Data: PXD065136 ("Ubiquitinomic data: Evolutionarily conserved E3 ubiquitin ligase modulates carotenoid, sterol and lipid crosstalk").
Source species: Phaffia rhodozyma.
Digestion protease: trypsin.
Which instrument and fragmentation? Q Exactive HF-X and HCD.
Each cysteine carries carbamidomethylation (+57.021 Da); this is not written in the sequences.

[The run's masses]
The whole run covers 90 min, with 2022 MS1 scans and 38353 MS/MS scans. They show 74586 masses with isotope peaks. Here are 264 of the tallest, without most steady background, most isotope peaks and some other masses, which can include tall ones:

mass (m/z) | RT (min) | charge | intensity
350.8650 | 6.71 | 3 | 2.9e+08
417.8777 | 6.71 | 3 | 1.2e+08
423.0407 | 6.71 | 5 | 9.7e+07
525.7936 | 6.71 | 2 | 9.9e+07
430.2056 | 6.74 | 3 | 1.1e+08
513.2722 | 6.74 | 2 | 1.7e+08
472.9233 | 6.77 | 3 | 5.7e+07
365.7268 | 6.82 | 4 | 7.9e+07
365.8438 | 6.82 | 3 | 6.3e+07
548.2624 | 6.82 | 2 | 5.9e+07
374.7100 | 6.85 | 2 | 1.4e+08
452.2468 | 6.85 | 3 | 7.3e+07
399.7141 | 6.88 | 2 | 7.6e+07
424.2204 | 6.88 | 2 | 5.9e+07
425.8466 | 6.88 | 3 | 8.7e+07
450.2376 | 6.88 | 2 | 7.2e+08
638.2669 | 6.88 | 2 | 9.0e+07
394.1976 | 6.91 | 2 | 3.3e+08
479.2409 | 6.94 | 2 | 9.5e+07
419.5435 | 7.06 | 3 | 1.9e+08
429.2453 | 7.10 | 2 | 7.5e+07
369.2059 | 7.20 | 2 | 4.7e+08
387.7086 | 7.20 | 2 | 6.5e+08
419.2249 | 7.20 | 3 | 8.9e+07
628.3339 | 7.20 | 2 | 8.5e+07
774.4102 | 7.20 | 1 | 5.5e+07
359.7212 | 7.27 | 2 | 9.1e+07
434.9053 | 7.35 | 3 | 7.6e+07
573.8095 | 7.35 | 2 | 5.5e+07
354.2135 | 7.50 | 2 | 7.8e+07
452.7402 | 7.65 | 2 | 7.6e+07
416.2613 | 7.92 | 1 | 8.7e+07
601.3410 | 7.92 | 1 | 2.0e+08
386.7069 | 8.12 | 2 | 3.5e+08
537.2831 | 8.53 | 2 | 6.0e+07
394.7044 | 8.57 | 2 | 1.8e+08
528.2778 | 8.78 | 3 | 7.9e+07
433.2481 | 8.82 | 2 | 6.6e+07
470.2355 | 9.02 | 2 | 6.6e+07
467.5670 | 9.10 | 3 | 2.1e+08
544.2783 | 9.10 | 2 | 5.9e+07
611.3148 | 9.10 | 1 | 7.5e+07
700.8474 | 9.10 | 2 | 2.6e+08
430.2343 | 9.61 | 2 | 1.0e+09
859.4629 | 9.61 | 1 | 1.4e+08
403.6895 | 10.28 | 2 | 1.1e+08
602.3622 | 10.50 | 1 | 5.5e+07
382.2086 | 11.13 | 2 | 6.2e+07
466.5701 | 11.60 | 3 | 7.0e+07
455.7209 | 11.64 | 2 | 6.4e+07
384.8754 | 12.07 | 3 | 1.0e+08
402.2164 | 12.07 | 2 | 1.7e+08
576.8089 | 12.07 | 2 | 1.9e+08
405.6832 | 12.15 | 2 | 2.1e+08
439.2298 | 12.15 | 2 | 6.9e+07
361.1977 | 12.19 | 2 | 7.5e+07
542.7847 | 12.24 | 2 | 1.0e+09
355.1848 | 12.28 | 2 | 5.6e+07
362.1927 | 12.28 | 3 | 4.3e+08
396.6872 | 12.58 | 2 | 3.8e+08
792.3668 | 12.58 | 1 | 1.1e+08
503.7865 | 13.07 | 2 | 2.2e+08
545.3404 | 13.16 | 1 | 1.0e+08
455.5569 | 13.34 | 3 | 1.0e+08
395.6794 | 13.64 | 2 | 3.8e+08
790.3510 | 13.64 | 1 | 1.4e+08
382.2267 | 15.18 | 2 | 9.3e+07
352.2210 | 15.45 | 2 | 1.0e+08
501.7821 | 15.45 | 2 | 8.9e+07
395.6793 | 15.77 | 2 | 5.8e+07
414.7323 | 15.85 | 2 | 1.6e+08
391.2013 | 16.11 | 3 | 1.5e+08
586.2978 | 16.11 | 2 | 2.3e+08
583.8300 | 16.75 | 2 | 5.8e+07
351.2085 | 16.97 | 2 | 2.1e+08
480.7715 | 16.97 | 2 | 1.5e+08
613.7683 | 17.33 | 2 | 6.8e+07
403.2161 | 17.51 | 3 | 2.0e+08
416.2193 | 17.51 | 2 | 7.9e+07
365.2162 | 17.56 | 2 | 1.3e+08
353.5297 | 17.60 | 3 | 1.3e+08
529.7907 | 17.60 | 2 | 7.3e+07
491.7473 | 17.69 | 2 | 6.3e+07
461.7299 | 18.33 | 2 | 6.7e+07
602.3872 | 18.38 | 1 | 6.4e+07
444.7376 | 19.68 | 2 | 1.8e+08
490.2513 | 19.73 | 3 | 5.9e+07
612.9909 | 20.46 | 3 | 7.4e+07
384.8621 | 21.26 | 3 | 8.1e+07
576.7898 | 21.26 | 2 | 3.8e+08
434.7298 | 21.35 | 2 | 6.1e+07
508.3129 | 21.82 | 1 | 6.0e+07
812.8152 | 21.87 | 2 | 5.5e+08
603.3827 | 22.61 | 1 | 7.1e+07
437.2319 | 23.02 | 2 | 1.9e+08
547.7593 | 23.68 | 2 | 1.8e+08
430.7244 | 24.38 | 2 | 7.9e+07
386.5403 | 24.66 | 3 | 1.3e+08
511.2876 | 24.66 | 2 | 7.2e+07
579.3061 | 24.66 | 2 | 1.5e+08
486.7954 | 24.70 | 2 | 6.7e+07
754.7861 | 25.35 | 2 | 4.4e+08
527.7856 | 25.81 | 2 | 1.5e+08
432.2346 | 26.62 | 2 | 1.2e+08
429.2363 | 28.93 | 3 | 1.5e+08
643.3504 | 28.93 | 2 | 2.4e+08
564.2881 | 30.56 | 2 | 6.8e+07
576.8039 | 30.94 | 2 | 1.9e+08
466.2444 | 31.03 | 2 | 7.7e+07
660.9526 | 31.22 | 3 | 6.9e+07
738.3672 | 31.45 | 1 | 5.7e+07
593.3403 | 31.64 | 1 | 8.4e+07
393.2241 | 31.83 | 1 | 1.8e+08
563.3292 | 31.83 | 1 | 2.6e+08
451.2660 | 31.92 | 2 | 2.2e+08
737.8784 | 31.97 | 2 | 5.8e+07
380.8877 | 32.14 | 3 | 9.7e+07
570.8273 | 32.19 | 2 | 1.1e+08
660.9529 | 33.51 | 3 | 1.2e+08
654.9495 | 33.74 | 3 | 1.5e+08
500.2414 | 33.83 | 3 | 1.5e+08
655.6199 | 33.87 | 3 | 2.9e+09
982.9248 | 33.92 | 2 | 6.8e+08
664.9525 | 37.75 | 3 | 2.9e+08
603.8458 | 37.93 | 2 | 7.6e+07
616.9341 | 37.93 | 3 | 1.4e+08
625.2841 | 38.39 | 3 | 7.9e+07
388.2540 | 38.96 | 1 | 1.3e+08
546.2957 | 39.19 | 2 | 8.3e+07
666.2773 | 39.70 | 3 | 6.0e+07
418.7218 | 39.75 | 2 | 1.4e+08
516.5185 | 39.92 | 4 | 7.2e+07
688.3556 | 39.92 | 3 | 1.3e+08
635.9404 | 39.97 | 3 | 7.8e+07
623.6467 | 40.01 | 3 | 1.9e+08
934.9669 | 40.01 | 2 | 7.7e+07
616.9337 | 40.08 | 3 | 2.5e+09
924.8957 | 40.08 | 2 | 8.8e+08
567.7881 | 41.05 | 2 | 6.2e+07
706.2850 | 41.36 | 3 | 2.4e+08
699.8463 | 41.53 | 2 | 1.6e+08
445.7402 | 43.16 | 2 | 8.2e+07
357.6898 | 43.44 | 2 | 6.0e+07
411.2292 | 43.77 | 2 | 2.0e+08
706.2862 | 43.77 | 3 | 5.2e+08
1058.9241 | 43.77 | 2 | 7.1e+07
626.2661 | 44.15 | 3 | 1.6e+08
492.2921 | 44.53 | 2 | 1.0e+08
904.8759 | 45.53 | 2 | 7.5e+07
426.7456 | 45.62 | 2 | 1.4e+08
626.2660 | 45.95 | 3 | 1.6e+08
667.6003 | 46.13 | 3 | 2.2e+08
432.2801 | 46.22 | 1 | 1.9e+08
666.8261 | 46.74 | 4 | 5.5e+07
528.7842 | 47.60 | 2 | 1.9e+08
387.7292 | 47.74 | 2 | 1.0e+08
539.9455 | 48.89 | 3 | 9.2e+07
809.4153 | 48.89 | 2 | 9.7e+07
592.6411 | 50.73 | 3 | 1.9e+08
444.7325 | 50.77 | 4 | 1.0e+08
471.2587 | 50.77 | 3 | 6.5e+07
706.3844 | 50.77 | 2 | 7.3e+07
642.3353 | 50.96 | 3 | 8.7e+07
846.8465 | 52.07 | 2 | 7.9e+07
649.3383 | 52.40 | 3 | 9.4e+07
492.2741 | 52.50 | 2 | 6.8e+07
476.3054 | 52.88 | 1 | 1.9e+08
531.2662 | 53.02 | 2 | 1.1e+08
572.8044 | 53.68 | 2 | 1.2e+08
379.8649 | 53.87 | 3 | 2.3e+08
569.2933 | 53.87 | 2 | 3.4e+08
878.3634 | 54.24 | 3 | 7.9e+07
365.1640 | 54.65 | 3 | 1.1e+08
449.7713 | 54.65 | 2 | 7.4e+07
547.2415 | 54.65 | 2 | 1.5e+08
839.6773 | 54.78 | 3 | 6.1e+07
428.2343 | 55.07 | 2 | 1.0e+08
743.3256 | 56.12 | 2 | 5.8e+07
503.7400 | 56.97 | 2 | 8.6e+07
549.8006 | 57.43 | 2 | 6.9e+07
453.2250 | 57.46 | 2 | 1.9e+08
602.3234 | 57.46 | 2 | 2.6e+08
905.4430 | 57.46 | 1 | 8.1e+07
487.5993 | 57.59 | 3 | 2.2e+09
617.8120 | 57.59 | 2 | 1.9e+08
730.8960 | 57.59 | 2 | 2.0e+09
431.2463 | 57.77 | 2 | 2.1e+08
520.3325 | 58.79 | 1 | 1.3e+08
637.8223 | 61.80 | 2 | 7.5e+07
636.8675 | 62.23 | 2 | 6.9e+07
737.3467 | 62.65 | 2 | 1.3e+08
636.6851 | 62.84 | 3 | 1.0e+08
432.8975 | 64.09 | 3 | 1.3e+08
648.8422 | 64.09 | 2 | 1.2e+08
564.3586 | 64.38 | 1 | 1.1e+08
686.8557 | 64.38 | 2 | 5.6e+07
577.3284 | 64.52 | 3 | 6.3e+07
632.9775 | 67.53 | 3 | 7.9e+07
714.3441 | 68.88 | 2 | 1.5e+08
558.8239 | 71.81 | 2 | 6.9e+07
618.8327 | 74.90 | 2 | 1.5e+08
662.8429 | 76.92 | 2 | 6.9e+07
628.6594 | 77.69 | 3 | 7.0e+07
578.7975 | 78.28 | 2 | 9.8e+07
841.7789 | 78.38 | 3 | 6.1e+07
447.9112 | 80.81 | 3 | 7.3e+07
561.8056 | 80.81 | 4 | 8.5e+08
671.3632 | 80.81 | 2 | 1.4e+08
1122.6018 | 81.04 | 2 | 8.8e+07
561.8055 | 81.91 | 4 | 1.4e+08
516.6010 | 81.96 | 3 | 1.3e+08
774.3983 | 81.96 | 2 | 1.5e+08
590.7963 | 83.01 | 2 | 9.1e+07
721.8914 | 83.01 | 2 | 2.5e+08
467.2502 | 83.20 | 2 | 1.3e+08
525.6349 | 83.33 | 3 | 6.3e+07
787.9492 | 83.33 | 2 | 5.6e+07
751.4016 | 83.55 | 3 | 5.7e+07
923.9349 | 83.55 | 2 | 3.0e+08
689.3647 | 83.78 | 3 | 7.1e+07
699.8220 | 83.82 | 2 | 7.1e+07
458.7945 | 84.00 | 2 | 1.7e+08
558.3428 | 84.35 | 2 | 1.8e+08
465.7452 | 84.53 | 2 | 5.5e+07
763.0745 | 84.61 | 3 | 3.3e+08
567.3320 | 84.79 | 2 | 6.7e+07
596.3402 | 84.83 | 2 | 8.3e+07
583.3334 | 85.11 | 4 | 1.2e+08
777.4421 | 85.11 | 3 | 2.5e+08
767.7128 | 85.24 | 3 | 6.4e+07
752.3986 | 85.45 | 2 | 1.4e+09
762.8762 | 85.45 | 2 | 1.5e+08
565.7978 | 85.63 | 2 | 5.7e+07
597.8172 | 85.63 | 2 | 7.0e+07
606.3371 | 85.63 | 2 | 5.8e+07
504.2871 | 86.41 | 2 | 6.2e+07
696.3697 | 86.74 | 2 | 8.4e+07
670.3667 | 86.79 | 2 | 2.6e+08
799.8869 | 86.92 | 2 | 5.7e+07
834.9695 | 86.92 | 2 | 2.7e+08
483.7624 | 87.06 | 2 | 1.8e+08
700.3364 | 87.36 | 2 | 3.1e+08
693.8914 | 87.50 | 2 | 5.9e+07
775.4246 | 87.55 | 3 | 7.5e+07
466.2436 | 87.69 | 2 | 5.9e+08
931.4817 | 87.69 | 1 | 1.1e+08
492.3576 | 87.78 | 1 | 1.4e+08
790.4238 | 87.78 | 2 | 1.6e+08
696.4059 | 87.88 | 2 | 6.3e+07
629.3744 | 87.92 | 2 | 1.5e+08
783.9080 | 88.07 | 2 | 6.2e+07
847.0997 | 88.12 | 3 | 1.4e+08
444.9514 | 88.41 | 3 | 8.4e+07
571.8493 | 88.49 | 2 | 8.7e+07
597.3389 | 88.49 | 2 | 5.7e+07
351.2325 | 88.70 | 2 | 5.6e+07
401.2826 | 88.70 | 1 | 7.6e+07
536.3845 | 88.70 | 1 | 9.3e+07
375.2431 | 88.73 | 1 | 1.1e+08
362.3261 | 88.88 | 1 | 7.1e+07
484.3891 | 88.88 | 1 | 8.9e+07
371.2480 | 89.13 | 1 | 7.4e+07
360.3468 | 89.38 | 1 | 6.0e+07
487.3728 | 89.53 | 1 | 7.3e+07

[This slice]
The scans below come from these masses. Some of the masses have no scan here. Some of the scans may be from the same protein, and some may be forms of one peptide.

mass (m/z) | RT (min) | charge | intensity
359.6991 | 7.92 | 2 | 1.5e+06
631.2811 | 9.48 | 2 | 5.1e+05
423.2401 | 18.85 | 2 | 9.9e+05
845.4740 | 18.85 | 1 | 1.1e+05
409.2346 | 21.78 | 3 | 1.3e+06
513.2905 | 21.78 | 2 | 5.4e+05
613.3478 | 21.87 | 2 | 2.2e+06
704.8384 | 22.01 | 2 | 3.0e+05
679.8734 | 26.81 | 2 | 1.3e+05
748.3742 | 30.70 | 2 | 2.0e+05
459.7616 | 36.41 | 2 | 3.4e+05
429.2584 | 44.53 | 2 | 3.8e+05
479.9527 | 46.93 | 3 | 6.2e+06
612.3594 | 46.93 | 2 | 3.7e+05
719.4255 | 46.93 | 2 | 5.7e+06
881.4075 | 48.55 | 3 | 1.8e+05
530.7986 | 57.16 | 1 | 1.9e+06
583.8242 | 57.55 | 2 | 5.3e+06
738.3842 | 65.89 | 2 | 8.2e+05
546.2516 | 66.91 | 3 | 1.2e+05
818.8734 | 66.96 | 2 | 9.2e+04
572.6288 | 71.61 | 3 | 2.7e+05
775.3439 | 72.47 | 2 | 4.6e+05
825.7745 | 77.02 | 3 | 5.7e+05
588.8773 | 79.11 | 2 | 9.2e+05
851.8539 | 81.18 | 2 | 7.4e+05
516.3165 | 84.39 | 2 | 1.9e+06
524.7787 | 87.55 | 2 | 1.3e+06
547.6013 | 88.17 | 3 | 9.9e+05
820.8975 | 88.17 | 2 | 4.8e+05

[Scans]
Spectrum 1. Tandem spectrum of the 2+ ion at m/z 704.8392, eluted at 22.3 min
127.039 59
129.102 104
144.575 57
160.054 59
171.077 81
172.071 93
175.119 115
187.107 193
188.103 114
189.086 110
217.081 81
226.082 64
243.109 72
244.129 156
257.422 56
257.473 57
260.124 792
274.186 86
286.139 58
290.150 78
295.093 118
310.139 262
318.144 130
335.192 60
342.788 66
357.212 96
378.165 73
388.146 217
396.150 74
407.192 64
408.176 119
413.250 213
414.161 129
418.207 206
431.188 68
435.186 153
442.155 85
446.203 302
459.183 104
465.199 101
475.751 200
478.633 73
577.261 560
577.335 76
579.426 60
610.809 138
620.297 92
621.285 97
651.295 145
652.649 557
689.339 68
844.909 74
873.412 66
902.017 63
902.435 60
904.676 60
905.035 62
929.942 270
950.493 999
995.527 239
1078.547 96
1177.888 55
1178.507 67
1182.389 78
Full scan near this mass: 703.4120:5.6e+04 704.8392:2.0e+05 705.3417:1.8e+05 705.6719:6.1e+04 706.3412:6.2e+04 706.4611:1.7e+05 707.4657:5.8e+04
Identified fragments: 129.102 [y1-H2O] | 189.086 [a2] | 217.081 [b2] | 243.109 [int(NGA)] | 335.192 [y3] | 388.146 [b4] | 431.188 [a5] | 442.155 [b5-NH3] | 459.183 [b5] | 475.751 [y7++] | 577.335 [y4] | 689.339 [y5-NH3] | 950.493 [y7] | 1078.547 [y9]
Best hit: DTNGAPFEK[+114.0429]STK
P(correct): 95%
Competing matches: DTNGAPFEKSTK[+114.0429] [5%]
Localization is not certain.
Protein: Uncharacterized protein (A0A0F7STJ9, Phaffia rhodozyma)

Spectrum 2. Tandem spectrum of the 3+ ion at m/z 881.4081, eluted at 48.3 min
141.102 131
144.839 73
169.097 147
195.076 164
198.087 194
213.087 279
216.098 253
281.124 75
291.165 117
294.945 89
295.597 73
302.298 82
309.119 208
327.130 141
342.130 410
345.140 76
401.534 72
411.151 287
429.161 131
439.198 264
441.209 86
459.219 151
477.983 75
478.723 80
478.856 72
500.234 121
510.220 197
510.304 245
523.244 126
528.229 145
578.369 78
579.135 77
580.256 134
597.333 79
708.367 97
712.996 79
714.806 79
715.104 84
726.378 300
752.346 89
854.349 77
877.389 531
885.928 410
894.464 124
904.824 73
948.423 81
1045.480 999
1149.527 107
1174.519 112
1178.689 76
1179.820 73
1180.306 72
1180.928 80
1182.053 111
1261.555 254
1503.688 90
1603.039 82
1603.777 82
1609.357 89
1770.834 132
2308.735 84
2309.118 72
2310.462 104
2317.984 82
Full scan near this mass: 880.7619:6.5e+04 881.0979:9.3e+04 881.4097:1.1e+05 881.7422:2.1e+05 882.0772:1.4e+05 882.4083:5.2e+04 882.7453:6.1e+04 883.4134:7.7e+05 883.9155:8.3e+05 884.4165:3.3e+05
Identified fragments: 141.102 [int(PA-CO)] | 169.097 [int(PA)] | 198.087 [int(TN-H2O)] | 213.087 [b2-H2O] | 216.098 [int(TN)] | 291.165 [y3] | 327.130 [b3-H2O] | 342.130 [int(PDE)] | 345.140 [b3] | 429.161 [int(PDES)] | 439.198 [y9++] | 441.209 [int(K[+114.0429]SE-H2O)] | 459.219 [int(K[+114.0429]SE)] | 510.304 [int(PAVK[+114.0429])] | 523.244 [y11++] | 528.229 [int(PDESV)] | 580.256 [y6] | 597.333 [int(PAVK[+114.0429]S)] | 726.378 [int(PAVK[+114.0429]SE)] | 752.346 [y14++] | 854.349 [b8-H2O] | 877.389 [y9] | 885.928 [y17++] | 948.423 [y10] | 1045.480 [y11] | 1149.527 [y22++] | 1174.519 [y12] | 1261.555 [y13] | 1503.688 [y14] | 1770.834 [y17]
Best hit: [+42.0106]-STNPDESVPAVK[+114.0429]SEPAPAESSDSGK
P(correct): 90%
Protein: Cytochrome b5 (A0A0F7SQR3, Phaffia rhodozyma)

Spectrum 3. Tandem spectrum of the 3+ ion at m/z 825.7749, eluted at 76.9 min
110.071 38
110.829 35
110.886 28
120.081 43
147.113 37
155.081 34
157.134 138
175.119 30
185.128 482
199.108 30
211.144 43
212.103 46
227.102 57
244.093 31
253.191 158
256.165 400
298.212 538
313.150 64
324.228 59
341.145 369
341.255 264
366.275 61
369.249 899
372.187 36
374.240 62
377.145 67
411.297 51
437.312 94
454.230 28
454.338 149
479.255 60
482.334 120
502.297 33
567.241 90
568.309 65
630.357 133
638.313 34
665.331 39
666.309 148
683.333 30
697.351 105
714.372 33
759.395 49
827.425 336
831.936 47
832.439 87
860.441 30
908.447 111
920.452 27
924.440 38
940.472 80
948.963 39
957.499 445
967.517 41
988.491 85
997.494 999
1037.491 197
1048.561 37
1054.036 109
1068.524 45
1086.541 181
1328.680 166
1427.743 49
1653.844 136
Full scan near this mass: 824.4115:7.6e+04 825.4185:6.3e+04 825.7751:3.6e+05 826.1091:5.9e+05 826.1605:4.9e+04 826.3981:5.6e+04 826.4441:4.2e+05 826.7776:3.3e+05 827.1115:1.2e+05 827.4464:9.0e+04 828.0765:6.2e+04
Identified fragments: 147.113 [y1] | 155.081 [int(PG)] | 157.134 [a2] | 185.128 [b2] | 199.108 [int(PT)] | 211.144 [int(LP)] | 212.103 [int(PGG)] | 227.102 [int(EP)] | 244.093 [int(GGE)] | 256.165 [int(ALA)] | 298.212 [b3] | 341.145 [int(PGGE)] | 341.255 [a4] | 369.249 [b4] | 372.187 [int(K[+114.0429]E)] | 374.240 [y3] | 454.338 [a5] | 479.255 [y9++] | 482.334 [b5] | 502.297 [y4] | 567.241 [int(PGGEPE)] | 568.309 [int(PEVK[+114.0429])] | 630.357 [y6] | 697.351 [int(PEVK[+114.0429]E)] | 714.372 [y12++] | 759.395 [y7] | 827.425 [y14++] | 860.441 [y8] | 920.452 [y16++] | 940.472 [y9-NH3] | 948.963 [y17++] | 957.499 [y9] | 988.491 [y18-H2O++] | 997.494 [y18++] | 1048.561 [b11] | 1054.036 [y19++] | 1068.524 [y10-H2O] | 1086.541 [y10] | 1328.680 [y11] | 1427.743 [y12] | 1653.844 [y14]
Best hit: IALALPGGEPEVK[+114.0429]EPTEGAQNIK
P(correct): 99%
Protein: Gtp binding protein (A0A0F7SH58, Phaffia rhodozyma)

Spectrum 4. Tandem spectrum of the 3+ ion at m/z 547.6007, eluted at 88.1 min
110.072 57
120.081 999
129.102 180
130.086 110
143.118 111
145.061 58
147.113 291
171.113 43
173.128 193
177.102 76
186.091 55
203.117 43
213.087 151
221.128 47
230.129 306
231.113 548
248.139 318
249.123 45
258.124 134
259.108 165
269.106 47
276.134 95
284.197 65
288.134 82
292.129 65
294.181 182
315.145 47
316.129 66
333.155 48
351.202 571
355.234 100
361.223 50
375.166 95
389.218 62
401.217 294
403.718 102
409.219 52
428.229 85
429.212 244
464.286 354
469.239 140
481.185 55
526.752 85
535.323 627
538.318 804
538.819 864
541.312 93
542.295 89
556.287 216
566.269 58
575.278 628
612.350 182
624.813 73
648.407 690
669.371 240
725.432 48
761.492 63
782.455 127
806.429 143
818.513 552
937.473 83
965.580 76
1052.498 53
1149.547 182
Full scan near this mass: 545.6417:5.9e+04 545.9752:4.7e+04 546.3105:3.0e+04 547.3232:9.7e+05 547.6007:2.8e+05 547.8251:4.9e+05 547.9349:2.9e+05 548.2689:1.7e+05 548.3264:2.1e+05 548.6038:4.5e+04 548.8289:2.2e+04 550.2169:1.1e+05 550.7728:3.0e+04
Identified fragments: 110.072 [Imm-H] | 120.081 [Imm-F] | 145.061 [b2] | 292.129 [b3] | 375.166 [b4-H2O] | 403.718 [y6++] | 409.219 [y3] | 469.239 [y7++] | 481.185 [int(PDMH)] | 526.752 [y8++] | 556.287 [y4] | 566.269 [y9-H2O++] | 575.278 [y9++] | 624.813 [y10++] | 669.371 [y5] | 806.429 [y6] | 937.473 [y7] | 1052.498 [y8] | 1149.547 [y9]
Best hit: SGFTVPDMHLFFSR
P(correct): 99%
Protein: Endoplasmic reticulum glucose-regulated protein (GRP94/endoplasmin), HSP90 family (A0A0F7SQF2, Phaffia rhodozyma)
Another precursor seems to contribute: QFGLLAIGFK, charge 2, m/z 547.32; its peaks: 147.113 [y1] | 276.134 [b2] | 294.181 [y2] | 333.155 [b3] | 351.202 [y3] | 464.286 [y4] | 535.323 [y5] | 648.407 [y6] | 761.492 [y7] | 818.513 [y8] | 965.580 [y9]

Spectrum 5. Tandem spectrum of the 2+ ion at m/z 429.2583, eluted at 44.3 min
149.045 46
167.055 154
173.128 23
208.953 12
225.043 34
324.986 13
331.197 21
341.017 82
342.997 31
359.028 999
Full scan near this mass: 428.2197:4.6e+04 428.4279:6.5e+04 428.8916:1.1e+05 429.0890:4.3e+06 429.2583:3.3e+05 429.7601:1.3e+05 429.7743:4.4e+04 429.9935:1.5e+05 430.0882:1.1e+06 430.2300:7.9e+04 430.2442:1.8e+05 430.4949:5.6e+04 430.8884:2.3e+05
Identified fragments: 173.128 [a2] | 331.197 [y3]
Best hit: SLNLVPSK
P(correct): 60%
Protein: Uncharacterized protein (A0A0F7STJ9, Phaffia rhodozyma), if the peptide is right

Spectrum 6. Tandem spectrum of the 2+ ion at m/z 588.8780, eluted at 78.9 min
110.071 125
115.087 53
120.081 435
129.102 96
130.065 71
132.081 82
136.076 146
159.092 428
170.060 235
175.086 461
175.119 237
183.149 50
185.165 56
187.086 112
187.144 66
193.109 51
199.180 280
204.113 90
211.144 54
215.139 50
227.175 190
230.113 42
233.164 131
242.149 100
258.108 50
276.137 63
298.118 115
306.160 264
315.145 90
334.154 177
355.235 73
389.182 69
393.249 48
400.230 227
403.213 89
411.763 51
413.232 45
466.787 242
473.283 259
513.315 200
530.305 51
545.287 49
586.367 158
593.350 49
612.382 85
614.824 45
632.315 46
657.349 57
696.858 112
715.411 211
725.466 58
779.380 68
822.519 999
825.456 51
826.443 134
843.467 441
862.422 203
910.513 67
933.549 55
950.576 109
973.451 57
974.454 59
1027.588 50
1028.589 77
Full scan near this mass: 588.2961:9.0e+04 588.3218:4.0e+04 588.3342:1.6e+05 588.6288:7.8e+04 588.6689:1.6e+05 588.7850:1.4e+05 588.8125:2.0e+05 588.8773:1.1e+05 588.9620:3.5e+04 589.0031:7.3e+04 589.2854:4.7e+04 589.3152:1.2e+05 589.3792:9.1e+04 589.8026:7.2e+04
Identified fragments: 175.119 [y1] | 199.180 [a2] | 227.175 [b2] | 355.235 [b3] | 400.230 [y4] | 411.763 [y8++] | 513.315 [y5] | 612.382 [y6] | 725.466 [y7] | 822.519 [y8] | 933.549 [y9-NH3] | 950.576 [y9]
Best hit: ILQPLVLGPAR
P(correct): 99%
Protein: von Willebrand factor, type A (A0A0F7SXH3, Phaffia rhodozyma)

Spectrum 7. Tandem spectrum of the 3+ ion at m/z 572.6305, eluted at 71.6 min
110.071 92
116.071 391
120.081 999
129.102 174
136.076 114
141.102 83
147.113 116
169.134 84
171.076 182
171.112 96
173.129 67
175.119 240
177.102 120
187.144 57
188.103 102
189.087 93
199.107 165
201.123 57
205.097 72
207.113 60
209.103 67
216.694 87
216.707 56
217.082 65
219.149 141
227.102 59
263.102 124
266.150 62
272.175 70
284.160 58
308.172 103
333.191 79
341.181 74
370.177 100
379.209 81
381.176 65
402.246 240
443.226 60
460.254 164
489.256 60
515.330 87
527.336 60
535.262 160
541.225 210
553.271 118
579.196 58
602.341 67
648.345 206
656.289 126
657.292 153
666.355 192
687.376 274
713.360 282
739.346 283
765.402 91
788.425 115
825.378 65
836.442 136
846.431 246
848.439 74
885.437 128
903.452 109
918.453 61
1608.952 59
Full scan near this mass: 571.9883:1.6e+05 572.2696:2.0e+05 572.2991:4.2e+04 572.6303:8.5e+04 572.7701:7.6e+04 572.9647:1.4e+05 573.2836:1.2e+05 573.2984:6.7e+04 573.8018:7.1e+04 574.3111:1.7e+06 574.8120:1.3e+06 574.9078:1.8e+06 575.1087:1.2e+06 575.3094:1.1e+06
Identified fragments: 110.071 [Imm-H] | 120.081 [Imm-F] | 171.112 [b2] | 175.119 [y1] | 308.172 [b3] | 379.209 [b4] | 402.246 [y3] | 443.226 [y8-H2O++] | 515.330 [y4] | 535.262 [b6-H2O] | 553.271 [b6] | 648.345 [b7-H2O] | 666.355 [b7] | 687.376 [y6] | 788.425 [y7] | 885.437 [y8-H2O] | 903.452 [y8]
Best hit: VAHASSLFDTDGIQVR
P(correct): 99%
Protein: von Willebrand factor, type A (A0A0F7SXH3, Phaffia rhodozyma)

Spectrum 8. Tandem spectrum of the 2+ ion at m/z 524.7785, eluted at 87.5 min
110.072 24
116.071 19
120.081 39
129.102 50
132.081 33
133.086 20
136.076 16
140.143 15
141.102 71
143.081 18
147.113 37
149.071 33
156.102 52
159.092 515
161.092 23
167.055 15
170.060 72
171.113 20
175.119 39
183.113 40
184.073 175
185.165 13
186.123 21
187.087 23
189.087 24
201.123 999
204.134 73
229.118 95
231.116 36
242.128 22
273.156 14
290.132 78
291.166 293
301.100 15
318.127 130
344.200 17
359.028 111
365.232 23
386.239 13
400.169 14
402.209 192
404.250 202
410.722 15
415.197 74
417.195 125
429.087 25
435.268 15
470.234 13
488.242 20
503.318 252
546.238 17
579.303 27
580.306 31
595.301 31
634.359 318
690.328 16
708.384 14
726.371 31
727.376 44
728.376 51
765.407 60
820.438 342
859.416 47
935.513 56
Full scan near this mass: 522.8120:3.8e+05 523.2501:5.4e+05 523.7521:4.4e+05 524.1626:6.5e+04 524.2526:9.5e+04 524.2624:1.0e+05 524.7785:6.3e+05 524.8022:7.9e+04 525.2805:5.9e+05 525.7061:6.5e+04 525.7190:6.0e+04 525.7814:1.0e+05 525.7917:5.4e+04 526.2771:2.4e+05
Identified fragments: 129.102 [y1-H2O] | 147.113 [y1] | 159.092 [Imm-W] | 186.123 [y2-H2O] | 201.123 [a2] | 204.134 [y2] | 229.118 [b2] | 231.116 [int(MV)] | 273.156 [y3-H2O] | 290.132 [int(WM-CO)] | 291.166 [y3] | 318.127 [int(WM)] | 344.200 [int(MVI)] | 386.239 [y4-H2O] | 402.209 [y7-NH3++] | 404.250 [y4] | 410.722 [y7++] | 415.197 [b3] | 417.195 [int(WMV)] | 503.318 [y5] | 546.238 [b4] | 634.359 [y6] | 820.438 [y7]
Best hit: DIWMVISGK
P(correct): 99%
Protein: Cytochrome b5 (A0A0F7SQR3, Phaffia rhodozyma)

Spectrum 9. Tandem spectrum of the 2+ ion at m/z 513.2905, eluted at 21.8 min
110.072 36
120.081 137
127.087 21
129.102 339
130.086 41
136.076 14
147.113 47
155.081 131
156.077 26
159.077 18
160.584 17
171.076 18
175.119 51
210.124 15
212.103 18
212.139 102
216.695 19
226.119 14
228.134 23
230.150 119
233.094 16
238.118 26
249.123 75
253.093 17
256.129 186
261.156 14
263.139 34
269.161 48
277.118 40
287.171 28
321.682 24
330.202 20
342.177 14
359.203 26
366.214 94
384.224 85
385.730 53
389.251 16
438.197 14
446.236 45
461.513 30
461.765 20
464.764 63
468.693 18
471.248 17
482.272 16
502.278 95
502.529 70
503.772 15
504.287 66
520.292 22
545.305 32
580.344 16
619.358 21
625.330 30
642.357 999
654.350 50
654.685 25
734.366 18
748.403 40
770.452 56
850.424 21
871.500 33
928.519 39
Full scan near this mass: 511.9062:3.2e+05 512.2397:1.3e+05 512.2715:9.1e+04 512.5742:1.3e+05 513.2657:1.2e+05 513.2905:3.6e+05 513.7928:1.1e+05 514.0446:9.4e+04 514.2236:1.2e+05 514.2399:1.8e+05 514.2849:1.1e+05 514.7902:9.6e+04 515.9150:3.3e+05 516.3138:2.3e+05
Identified fragments: 127.087 [a2] | 155.081 [b2] | 159.077 [int(GT)] | 175.119 [y1] | 212.139 [int(TK-H2O)] | 228.134 [a3] | 230.150 [int(TK)] | 238.118 [b3-H2O] | 256.129 [b3] | 269.161 [int(GTK-H2O)] | 287.171 [int(GTK)] | 321.682 [y6++] | 342.177 [y3-NH3] | 359.203 [y3] | 366.214 [b4-H2O] | 384.224 [b4] | 385.730 [y7++] | 446.236 [y4] | 464.764 [y9++] | 504.287 [precursor-H2O++] | 545.305 [y5] | 580.344 [b6] | 625.330 [y6-NH3] | 642.357 [y6] | 770.452 [y7] | 871.500 [y8] | 928.519 [y9]
Best hit: PGTKPVSPSR
P(correct): 99%
Protein: Cytochrome b5 (A0A0F7SQR3, Phaffia rhodozyma)

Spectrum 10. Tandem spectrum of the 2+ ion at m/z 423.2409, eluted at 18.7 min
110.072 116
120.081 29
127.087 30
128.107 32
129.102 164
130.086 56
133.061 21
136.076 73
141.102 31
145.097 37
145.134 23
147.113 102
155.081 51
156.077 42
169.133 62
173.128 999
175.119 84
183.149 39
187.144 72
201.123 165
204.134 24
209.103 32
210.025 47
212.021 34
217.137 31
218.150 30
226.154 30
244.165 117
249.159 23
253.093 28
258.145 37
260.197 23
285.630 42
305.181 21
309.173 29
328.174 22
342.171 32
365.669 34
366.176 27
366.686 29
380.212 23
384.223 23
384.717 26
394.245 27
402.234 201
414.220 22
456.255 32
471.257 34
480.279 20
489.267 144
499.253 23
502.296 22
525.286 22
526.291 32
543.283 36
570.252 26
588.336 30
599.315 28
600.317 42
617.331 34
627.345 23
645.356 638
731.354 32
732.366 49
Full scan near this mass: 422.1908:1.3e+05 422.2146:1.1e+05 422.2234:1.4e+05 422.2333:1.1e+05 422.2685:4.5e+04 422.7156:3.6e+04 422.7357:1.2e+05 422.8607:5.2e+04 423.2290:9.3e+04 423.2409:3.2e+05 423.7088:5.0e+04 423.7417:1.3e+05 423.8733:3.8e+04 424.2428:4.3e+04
Identified fragments: 129.102 [y1-H2O] | 130.086 [y1-NH3] | 147.113 [y1] | 173.128 [a2] | 201.123 [b2] | 218.150 [y2] | 258.145 [b3] | 305.181 [y3] | 384.223 [y4-H2O] | 402.234 [y4] | 471.257 [y5-H2O] | 489.267 [y5] | 588.336 [y6] | 627.345 [y7-H2O] | 645.356 [y7]
Best hit: SIGVSPSAK
P(correct): 99%
Protein: Endoplasmic reticulum glucose-regulated protein (GRP94/endoplasmin), HSP90 family (A0A0F7SQF2, Phaffia rhodozyma)

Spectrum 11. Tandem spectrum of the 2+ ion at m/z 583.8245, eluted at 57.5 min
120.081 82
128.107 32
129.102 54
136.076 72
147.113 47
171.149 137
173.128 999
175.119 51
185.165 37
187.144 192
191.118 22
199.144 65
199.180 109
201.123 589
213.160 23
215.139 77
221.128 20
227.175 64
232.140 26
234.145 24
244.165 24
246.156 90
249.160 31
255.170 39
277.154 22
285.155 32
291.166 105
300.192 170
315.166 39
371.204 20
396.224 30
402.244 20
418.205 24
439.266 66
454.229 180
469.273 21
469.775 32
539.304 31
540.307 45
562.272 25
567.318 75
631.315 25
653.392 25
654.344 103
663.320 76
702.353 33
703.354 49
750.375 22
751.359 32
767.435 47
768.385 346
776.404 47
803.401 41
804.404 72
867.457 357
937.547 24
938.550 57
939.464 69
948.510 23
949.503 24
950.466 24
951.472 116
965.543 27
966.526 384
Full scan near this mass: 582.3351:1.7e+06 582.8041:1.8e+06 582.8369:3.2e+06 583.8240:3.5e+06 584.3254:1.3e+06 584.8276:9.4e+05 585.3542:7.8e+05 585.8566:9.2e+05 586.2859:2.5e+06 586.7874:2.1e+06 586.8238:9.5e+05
Identified fragments: 129.102 [y1-H2O] | 136.076 [Imm-Y] | 147.113 [y1] | 171.149 [int(VV-CO)] | 173.128 [a2] | 185.165 [int(IV-CO)] | 199.144 [int(VV)] | 201.123 [b2] | 213.160 [int(IV)] | 234.145 [y2] | 249.160 [int(LY-CO)] | 277.154 [int(LY)] | 291.166 [y3] | 300.192 [b3] | 315.166 [int(NSL)] | 454.229 [y4] | 540.307 [y10++] | 567.318 [y5] | 654.344 [y6] | 750.375 [y7-H2O] | 751.359 [y7-NH3] | 768.385 [y7] | 867.457 [y8] | 948.510 [y9-H2O] | 949.503 [y9-NH3] | 966.526 [y9]
Best hit: SIVVNSLYGSK
P(correct): 99%
Protein: Endoplasmic reticulum glucose-regulated protein (GRP94/endoplasmin), HSP90 family (A0A0F7SQF2, Phaffia rhodozyma)
Another precursor seems to contribute: TLFTANVGDAR, charge 2, m/z 582.80; its peaks: 175.119 [y1] | 215.139 [b2] | 246.156 [y2] | 418.205 [y4] | 631.315 [y6] | 702.353 [y7] | 803.401 [y8] | 950.466 [y9]

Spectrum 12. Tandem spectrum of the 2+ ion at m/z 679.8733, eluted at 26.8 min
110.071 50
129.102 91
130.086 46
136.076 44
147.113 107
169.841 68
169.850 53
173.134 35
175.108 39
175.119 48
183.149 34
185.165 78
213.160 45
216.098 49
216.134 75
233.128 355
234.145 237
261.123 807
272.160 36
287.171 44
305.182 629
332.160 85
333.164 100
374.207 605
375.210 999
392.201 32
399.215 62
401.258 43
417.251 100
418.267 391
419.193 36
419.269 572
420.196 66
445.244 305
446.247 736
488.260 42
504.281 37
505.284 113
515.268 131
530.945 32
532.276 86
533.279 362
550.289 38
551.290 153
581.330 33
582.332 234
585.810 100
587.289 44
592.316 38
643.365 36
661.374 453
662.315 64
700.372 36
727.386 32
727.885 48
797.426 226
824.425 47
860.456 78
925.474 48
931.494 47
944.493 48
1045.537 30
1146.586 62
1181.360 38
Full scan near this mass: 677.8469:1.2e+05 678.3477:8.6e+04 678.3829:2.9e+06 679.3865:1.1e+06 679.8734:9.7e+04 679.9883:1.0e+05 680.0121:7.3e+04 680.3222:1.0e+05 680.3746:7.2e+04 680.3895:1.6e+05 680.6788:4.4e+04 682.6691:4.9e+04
Identified fragments: 175.119 [y1] | 185.165 [a2] | 213.160 [b2] | 860.456 [y6] | 931.494 [y7] | 1045.537 [y8] | 1146.586 [y9]
Best hit: VITNASNELK[+114.0429]R
P(correct): 90%
Protein: von Willebrand factor, type A (A0A0F7SXH3, Phaffia rhodozyma)
Another precursor seems to contribute: TTNSHNSHSQFPLSNNPR, charge 3, m/z 679.99; its peaks: 587.289 [y5] | 700.372 [y6] | 797.426 [y7] | 944.493 [y8]

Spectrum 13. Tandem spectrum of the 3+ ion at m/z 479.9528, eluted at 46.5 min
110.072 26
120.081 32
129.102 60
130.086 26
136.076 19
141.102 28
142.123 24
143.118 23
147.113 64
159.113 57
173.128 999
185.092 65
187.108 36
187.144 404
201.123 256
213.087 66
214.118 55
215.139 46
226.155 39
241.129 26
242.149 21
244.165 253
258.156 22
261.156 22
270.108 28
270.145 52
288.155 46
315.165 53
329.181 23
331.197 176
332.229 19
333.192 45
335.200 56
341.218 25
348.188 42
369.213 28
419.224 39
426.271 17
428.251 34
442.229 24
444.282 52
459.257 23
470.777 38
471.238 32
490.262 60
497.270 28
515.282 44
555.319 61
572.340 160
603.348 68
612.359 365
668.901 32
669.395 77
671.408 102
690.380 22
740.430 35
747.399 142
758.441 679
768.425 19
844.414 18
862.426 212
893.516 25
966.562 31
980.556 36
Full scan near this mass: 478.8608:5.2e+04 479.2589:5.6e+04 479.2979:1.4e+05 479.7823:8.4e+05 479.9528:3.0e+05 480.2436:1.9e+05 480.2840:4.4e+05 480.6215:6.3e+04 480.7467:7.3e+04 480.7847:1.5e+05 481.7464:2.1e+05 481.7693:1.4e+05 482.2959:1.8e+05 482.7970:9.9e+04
Identified fragments: 129.102 [y1-H2O] | 130.086 [y1-NH3] | 147.113 [y1] | 187.144 [a2] | 215.139 [b2] | 226.155 [y2-H2O] | 244.165 [y2] | 329.181 [int(LQS)] | 331.197 [y3] | 335.200 [y6++] | 442.229 [y4-NH3] | 459.257 [y4] | 555.319 [y5-NH3] | 572.340 [y5] | 603.348 [y11-H2O++] | 612.359 [y11++] | 668.901 [y12++] | 669.395 [y6] | 966.562 [y9]
Best hit: TITRPLSPLQSPK
P(correct): 99%
Protein: Endoplasmic reticulum glucose-regulated protein (GRP94/endoplasmin), HSP90 family (A0A0F7SQF2, Phaffia rhodozyma)
Another precursor seems to contribute: SLSVQLSPK, charge 2, m/z 479.78; its peaks: 201.123 [b2] | 288.155 [b3] | 444.282 [y4] | 515.282 [b5] | 671.408 [y6] | 758.441 [y7]

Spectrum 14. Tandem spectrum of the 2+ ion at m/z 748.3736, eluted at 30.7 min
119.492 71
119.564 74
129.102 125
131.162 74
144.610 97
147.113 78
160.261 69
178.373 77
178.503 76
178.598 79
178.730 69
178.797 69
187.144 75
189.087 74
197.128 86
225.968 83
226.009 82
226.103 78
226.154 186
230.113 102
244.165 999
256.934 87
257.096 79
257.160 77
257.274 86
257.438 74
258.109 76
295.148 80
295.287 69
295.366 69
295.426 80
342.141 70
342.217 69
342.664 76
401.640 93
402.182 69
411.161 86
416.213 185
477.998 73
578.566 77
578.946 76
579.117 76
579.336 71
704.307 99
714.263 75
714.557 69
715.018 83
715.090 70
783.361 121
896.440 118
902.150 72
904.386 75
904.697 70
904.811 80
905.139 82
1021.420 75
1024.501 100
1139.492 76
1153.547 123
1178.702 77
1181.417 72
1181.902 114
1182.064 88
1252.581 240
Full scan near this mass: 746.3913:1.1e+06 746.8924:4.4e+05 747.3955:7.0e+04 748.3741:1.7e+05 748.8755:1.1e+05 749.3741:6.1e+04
Identified fragments: 129.102 [y1-H2O] | 147.113 [y1] | 187.144 [a2] | 197.128 [b2-H2O] | 226.154 [y2-H2O] | 244.165 [y2] | 411.161 [int(AHSD)] | 783.361 [y7] | 896.440 [y8] | 1024.501 [y9] | 1153.547 [y10] | 1252.581 [b11]
Best hit: ITQEQLEAHSDPK
P(correct): 99%
Protein: Cytochrome b5 (A0A0F7SQR3, Phaffia rhodozyma)

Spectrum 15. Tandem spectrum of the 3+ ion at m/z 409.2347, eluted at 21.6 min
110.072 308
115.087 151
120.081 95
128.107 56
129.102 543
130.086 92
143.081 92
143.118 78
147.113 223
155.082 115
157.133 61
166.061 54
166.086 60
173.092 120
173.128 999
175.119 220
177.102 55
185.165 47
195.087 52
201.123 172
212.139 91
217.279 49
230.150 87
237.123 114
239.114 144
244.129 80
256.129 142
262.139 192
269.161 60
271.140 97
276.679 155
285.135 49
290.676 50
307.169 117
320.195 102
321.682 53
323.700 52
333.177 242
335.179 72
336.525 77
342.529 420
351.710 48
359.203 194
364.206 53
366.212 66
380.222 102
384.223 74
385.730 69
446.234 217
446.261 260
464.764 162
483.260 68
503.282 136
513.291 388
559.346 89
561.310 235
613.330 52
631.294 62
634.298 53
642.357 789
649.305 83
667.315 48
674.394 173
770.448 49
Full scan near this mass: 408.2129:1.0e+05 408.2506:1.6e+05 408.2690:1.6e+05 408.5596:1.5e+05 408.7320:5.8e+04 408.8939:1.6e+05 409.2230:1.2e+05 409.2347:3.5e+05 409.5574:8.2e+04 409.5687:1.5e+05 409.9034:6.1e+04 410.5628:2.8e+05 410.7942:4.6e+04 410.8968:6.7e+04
Against scan 9, this peptide measures about 200.12 Da heavier. The two peak together, so the shorter may have broken off the longer in the ion source. Recurring here: that scan's y1, y3, y4, y6, y6++, y7, y7++ and y9++.
Identified fragments: 173.128 [a2] | 175.119 [y1] | 201.123 [b2] | 256.129 [int(PGT)] | 321.682 [y6++] | 342.529 [y10+++] | 359.203 [y3] | 380.222 [y11+++] | 384.223 [int(PGTK)] | 385.730 [y7++] | 446.234 [y4] | 464.764 [y9++] | 513.291 [y10++] | 642.357 [y6] | 770.448 [y7]
Best hit: SIPGTKPVSPSR
P(correct): 99%
Protein: Cytochrome b5 (A0A0F7SQR3, Phaffia rhodozyma)

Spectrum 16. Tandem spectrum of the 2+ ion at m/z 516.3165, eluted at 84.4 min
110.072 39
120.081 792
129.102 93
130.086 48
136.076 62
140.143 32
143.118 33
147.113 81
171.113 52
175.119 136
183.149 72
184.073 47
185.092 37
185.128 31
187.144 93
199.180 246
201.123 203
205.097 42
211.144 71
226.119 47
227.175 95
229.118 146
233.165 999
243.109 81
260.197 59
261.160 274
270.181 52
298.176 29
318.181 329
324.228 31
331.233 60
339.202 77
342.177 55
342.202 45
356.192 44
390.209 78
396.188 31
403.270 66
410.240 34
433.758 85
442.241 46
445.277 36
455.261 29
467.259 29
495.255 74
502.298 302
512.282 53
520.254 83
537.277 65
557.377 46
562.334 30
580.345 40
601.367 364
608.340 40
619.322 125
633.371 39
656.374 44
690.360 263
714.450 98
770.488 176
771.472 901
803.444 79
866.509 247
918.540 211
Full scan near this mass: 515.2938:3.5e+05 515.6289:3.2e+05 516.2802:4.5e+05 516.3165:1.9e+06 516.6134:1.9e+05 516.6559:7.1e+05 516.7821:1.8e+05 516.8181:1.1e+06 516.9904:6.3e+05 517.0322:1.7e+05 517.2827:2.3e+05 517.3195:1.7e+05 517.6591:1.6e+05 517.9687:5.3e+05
Identified fragments: 120.081 [Imm-F] | 129.102 [y1-H2O] | 130.086 [y1-NH3] | 143.118 [int(GL-CO)] | 147.113 [y1] | 171.113 [int(GL)] | 185.128 [int(AL)] | 205.097 [int(FG)] | 233.165 [a2] | 243.109 [int(GNA)] | 260.197 [y2] | 261.160 [b2] | 270.181 [int(GLV)] | 318.181 [b3] | 331.233 [y3] | 342.177 [int(VGNA)] | 356.192 [int(GNAL)] | 445.277 [y4] | 502.298 [y5] | 601.367 [y6] | 714.450 [y7] | 771.472 [y8] | 918.540 [y9]
Best hit: LFGLVGNALK
P(correct): 99%
Protein: Endoplasmic reticulum glucose-regulated protein (GRP94/endoplasmin), HSP90 family (A0A0F7SQF2, Phaffia rhodozyma)

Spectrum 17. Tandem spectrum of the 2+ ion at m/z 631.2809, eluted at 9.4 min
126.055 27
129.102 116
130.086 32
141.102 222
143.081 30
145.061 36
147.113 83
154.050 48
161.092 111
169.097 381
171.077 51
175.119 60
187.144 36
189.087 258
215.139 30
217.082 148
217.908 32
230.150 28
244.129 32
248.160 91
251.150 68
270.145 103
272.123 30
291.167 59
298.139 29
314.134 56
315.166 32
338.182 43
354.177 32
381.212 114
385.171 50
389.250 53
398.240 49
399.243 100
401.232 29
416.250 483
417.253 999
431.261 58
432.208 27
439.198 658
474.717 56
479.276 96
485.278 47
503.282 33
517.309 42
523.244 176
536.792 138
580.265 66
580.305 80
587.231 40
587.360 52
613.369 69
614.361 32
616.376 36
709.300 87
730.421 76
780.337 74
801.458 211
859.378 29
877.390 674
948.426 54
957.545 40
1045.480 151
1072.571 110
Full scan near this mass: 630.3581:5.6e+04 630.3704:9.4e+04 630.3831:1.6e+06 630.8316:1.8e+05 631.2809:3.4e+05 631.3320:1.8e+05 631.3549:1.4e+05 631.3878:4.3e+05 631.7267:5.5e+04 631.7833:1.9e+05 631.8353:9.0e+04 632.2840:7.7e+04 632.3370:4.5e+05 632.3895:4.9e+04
Relative to scan 2, the neutral mass is about 1380.66 Da lighter. The peaks in common include scan 2's y3, y9, y9++, y10, y11 and y11++.
Identified fragments: 129.102 [y1-H2O] | 130.086 [y1-NH3] | 147.113 [y1] | 189.087 [a2] | 217.082 [b2] | 291.167 [y3] | 298.139 [int(EPA)] | 314.134 [b3] | 385.171 [b4] | 439.198 [y9++] | 474.717 [y10++] | 523.244 [y11++] | 587.231 [int(PAESSD)] | 709.300 [y7] | 780.337 [y8] | 859.378 [y9-H2O] | 877.390 [y9] | 948.426 [y10] | 1045.480 [y11]
Best hit: SEPAPAESSDSGK
P(correct): 99%
Protein: Cytochrome b5 (A0A0F7SQR3, Phaffia rhodozyma)

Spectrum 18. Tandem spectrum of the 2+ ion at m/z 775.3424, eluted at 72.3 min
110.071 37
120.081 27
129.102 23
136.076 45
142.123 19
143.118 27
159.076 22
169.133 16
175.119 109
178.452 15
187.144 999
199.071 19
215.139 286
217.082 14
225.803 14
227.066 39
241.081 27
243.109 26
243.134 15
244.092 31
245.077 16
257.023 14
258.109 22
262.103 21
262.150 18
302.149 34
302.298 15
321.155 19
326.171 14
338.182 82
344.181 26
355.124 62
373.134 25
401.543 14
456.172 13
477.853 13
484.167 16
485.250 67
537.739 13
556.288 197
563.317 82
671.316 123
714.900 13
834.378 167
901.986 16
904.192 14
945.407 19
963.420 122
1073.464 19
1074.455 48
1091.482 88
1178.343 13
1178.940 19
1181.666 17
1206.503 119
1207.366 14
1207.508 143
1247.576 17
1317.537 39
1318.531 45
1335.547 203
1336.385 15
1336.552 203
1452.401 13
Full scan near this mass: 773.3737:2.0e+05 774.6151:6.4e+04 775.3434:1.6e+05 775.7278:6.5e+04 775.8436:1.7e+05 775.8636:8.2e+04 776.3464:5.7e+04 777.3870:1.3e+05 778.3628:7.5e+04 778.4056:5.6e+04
Identified fragments: 120.081 [Imm-F] | 136.076 [Imm-Y] | 175.119 [y1] | 187.144 [a2] | 215.139 [b2] | 217.082 [int(ED-CO)] | 227.066 [int(ED-H2O)] | 243.134 [int(IE)] | 244.092 [int(DQ)] | 245.077 [int(ED)] | 258.109 [int(QE)] | 321.155 [y2-NH3] | 326.171 [b3-H2O] | 338.182 [y2] | 344.181 [b3] | 355.124 [int(EDQ-H2O)] | 373.134 [int(EDQ)] | 485.250 [y3] | 556.288 [y4] | 671.316 [y5] | 834.378 [y6] | 945.407 [y7-H2O] | 963.420 [y7] | 1073.464 [y8-H2O] | 1074.455 [y8-NH3] | 1091.482 [y8] | 1206.503 [y9] | 1207.508 [y9 iso1] | 1317.537 [y10-H2O] | 1318.531 [y10-NH3] | 1335.547 [y10] | 1336.552 [y10 iso1]
Best hit: TIEDQEYDAFYR
P(correct): 99%
Protein: Endoplasmic reticulum glucose-regulated protein (GRP94/endoplasmin), HSP90 family (A0A0F7SQF2, Phaffia rhodozyma)

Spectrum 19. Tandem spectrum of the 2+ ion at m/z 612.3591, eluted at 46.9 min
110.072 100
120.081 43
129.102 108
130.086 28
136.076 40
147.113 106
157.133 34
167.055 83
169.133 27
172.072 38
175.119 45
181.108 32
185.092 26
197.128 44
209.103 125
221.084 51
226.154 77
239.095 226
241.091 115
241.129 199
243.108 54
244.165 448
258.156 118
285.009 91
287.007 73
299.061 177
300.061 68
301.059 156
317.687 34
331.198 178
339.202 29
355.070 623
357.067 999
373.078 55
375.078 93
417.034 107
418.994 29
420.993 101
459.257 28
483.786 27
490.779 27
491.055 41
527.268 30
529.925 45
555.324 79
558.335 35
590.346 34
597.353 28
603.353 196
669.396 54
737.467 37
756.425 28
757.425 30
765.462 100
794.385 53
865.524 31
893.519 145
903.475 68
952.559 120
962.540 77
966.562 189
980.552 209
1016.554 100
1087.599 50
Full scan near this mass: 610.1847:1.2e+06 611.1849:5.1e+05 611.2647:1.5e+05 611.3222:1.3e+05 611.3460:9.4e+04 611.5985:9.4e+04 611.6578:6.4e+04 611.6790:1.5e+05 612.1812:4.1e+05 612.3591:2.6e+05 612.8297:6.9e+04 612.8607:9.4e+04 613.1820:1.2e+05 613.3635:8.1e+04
Compared with scan 13, the neutral mass is about 214.13 Da lighter. The two peak together, so the shorter may have broken off the longer in the ion source. Recurring here: scan 13's y1, y2, y3, y4, y6 and y9.
Identified fragments: 129.102 [y1-H2O] | 130.086 [y1-NH3] | 147.113 [y1] | 226.154 [y2-H2O] | 241.129 [b2-NH3] | 244.165 [y2] | 258.156 [b2] | 317.687 [b6-H2O++] | 331.198 [y3] | 339.202 [int(PLQ)] | 459.257 [y4] | 483.786 [y9++] | 490.779 [b9++] | 555.324 [b5] | 603.353 [precursor-H2O++] | 669.396 [y6] | 737.467 [a7] | 756.425 [y7] | 765.462 [b7] | 865.524 [a8] | 893.519 [b8] | 952.559 [a9] | 962.540 [b9-H2O] | 966.562 [y9] | 980.552 [b9]
Best hit: TRPLSPLQSPK
P(correct): 99%
Protein: Endoplasmic reticulum glucose-regulated protein (GRP94/endoplasmin), HSP90 family (A0A0F7SQF2, Phaffia rhodozyma)

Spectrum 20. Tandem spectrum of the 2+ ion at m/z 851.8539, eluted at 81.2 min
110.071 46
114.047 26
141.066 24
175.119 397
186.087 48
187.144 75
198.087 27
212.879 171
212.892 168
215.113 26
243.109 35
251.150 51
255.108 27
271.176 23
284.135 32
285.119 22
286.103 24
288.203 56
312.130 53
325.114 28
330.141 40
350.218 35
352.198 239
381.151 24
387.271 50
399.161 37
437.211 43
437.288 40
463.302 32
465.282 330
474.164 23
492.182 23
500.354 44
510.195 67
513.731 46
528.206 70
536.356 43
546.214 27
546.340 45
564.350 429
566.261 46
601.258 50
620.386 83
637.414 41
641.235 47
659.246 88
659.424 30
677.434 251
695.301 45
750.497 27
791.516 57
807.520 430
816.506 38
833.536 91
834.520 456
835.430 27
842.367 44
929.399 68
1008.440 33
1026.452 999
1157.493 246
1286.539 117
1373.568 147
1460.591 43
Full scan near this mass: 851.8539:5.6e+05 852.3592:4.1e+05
Identified fragments: 175.119 [y1] | 186.087 [b3] | 215.113 [a4] | 243.109 [b4] | 312.130 [b5-H2O] | 330.141 [b5] | 399.161 [b6-H2O] | 437.211 [y3] | 513.731 [y8++] | 528.206 [b7-H2O] | 546.214 [b7] | 566.261 [y4] | 659.246 [b8-H2O] | 695.301 [y5] | 842.367 [y6] | 929.399 [y7] | 1008.440 [y8-H2O] | 1026.452 [y8] | 1157.493 [y9] | 1286.539 [y10] | 1373.568 [y11] | 1460.591 [y12]
Best hit: GGAGSSEMPSFEEFDR
P(correct): 99%
Protein: Endoplasmic reticulum glucose-regulated protein (GRP94/endoplasmin), HSP90 family (A0A0F7SQF2, Phaffia rhodozyma)

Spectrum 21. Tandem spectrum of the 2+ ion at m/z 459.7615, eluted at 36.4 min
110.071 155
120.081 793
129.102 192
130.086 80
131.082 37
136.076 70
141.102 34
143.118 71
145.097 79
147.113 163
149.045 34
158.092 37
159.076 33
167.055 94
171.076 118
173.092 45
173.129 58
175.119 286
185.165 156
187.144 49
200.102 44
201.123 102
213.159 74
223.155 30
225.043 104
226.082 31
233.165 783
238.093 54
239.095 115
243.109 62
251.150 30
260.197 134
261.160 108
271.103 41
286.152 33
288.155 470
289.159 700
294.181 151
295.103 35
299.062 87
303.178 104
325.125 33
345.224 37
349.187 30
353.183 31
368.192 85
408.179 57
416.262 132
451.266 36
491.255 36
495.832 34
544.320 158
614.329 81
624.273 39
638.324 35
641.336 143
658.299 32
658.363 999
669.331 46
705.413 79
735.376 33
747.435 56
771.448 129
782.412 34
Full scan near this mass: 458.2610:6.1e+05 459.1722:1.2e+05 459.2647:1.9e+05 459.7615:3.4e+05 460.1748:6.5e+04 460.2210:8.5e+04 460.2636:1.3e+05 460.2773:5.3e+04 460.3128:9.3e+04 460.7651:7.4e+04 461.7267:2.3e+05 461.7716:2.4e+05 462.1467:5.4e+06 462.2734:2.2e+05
Identified fragments: 120.081 [Imm-F] | 158.092 [y1-NH3] | 175.119 [y1] | 233.165 [a2] | 243.109 [int(NQ)] | 261.160 [b2] | 286.152 [y2-NH3] | 303.178 [y2] | 416.262 [y3] | 544.320 [y4] | 641.336 [y5-NH3] | 658.363 [y5] | 771.448 [y6]
Best hit: FINQLQR
P(correct): 99%
Protein: Endoplasmic reticulum glucose-regulated protein (GRP94/endoplasmin), HSP90 family (A0A0F7SQF2, Phaffia rhodozyma)

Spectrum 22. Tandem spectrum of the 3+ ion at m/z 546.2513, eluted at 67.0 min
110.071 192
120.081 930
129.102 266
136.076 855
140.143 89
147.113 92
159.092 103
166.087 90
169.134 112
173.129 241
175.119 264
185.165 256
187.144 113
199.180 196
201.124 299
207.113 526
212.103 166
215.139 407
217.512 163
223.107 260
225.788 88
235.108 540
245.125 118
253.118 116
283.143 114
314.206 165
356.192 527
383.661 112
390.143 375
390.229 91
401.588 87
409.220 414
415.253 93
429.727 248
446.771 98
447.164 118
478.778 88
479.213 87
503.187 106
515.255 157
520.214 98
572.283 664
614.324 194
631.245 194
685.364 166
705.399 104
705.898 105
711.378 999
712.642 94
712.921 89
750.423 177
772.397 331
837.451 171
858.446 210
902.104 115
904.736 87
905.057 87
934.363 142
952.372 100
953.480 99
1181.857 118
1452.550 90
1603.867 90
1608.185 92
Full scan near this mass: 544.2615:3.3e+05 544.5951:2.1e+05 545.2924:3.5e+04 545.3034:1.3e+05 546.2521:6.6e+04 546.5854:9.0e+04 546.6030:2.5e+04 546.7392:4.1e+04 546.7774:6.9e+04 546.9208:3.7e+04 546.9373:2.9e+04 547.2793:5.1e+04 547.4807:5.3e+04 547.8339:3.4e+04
Identified fragments: 110.071 [Imm-H] | 120.081 [Imm-F] | 136.076 [Imm-Y] | 175.119 [y1] | 223.107 [a2] | 245.125 [y2-NH3] | 409.220 [y3] | 503.187 [b4] | 572.283 [y4] | 631.245 [b5] | 685.364 [y5] | 772.397 [y6] | 934.363 [b8-H2O] | 952.372 [b8]
Best hit: SYDHQYASLYFSR
P(correct): 99%
Protein: DNA-directed DNA polymerase (A0A0F7SRH3, Phaffia rhodozyma)
Another precursor seems to contribute: SFFPVENPR, charge 2, m/z 546.78; its peaks: 235.108 [b2] | 515.255 [y4] | 614.324 [y5] | 711.378 [y6] | 858.446 [y7]

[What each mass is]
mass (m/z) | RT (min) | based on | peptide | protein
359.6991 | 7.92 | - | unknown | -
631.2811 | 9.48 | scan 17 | SEPAPAESSDSGK | Cytochrome b5 (A0A0F7SQR3)
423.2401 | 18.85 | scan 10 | SIGVSPSAK | Endoplasmic reticulum glucose-regulated protein (GRP94/endoplasmin), HSP90 family (A0A0F7SQF2)
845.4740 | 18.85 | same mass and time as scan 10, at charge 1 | SIGVSPSAK | Endoplasmic reticulum glucose-regulated protein (GRP94/endoplasmin), HSP90 family (A0A0F7SQF2)
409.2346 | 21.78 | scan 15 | SIPGTKPVSPSR | Cytochrome b5 (A0A0F7SQR3)
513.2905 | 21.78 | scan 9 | PGTKPVSPSR | Cytochrome b5 (A0A0F7SQR3)
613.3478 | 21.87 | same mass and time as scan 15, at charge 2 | SIPGTKPVSPSR | Cytochrome b5 (A0A0F7SQR3)
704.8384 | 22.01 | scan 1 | DTNGAPFEK[+114.0429]STK (site uncertain) | Uncharacterized protein (A0A0F7STJ9)
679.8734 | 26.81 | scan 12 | VITNASNELK[+114.0429]R | von Willebrand factor, type A (A0A0F7SXH3)
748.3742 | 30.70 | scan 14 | ITQEQLEAHSDPK | Cytochrome b5 (A0A0F7SQR3)
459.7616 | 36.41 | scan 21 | FINQLQR | Endoplasmic reticulum glucose-regulated protein (GRP94/endoplasmin), HSP90 family (A0A0F7SQF2)
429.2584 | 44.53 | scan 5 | SLNLVPSK (uncertain) | Uncharacterized protein (A0A0F7STJ9), if the peptide is right
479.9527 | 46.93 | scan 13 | TITRPLSPLQSPK | Endoplasmic reticulum glucose-regulated protein (GRP94/endoplasmin), HSP90 family (A0A0F7SQF2)
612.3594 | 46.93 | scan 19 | TRPLSPLQSPK | Endoplasmic reticulum glucose-regulated protein (GRP94/endoplasmin), HSP90 family (A0A0F7SQF2)
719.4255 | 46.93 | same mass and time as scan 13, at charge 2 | TITRPLSPLQSPK | Endoplasmic reticulum glucose-regulated protein (GRP94/endoplasmin), HSP90 family (A0A0F7SQF2)
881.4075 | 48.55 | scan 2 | [+42.0106]-STNPDESVPAVK[+114.0429]SEPAPAESSDSGK | Cytochrome b5 (A0A0F7SQR3)
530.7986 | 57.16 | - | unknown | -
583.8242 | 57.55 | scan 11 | SIVVNSLYGSK | Endoplasmic reticulum glucose-regulated protein (GRP94/endoplasmin), HSP90 family (A0A0F7SQF2)
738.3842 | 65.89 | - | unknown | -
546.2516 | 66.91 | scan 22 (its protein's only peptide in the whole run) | SYDHQYASLYFSR | DNA-directed DNA polymerase (A0A0F7SRH3) (rests on one peptide)
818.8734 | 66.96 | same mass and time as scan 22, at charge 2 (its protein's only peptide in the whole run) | SYDHQYASLYFSR | DNA-directed DNA polymerase (A0A0F7SRH3) (rests on one peptide)
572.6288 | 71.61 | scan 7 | VAHASSLFDTDGIQVR | von Willebrand factor, type A (A0A0F7SXH3)
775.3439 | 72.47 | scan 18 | TIEDQEYDAFYR | Endoplasmic reticulum glucose-regulated protein (GRP94/endoplasmin), HSP90 family (A0A0F7SQF2)
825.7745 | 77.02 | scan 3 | IALALPGGEPEVK[+114.0429]EPTEGAQNIK | Gtp binding protein (A0A0F7SH58)
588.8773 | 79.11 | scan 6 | ILQPLVLGPAR | von Willebrand factor, type A (A0A0F7SXH3)
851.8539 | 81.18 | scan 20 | GGAGSSEMPSFEEFDR | Endoplasmic reticulum glucose-regulated protein (GRP94/endoplasmin), HSP90 family (A0A0F7SQF2)
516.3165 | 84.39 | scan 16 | LFGLVGNALK | Endoplasmic reticulum glucose-regulated protein (GRP94/endoplasmin), HSP90 family (A0A0F7SQF2)
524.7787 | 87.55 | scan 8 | DIWMVISGK | Cytochrome b5 (A0A0F7SQR3)
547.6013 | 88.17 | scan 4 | SGFTVPDMHLFFSR | Endoplasmic reticulum glucose-regulated protein (GRP94/endoplasmin), HSP90 family (A0A0F7SQF2)
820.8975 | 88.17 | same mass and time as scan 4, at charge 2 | SGFTVPDMHLFFSR | Endoplasmic reticulum glucose-regulated protein (GRP94/endoplasmin), HSP90 family (A0A0F7SQF2)

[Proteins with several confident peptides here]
- Scans 2, 8, 9, 14, 15 and 17: 6 peptides of Cytochrome b5 (A0A0F7SQR3, Phaffia rhodozyma). These scans cover residues 2-48 and 111-122 of its 747 residues.
- Scans 4, 10, 11, 13, 16, 18, 19, 20 and 21: 9 peptides of Endoplasmic reticulum glucose-regulated protein (GRP94/endoplasmin), HSP90 family (A0A0F7SQF2, Phaffia rhodozyma). These scans cover residues 40-50, 253-265, 312-323, 420-426, 450-459, 697-710, 718-726 and 767-782 of its 801 residues.
- Scans 6, 7 and 12: 3 peptides of von Willebrand factor, type A (A0A0F7SXH3, Phaffia rhodozyma). These scans cover residues 257-272, 312-322 and 351-361 of its 446 residues.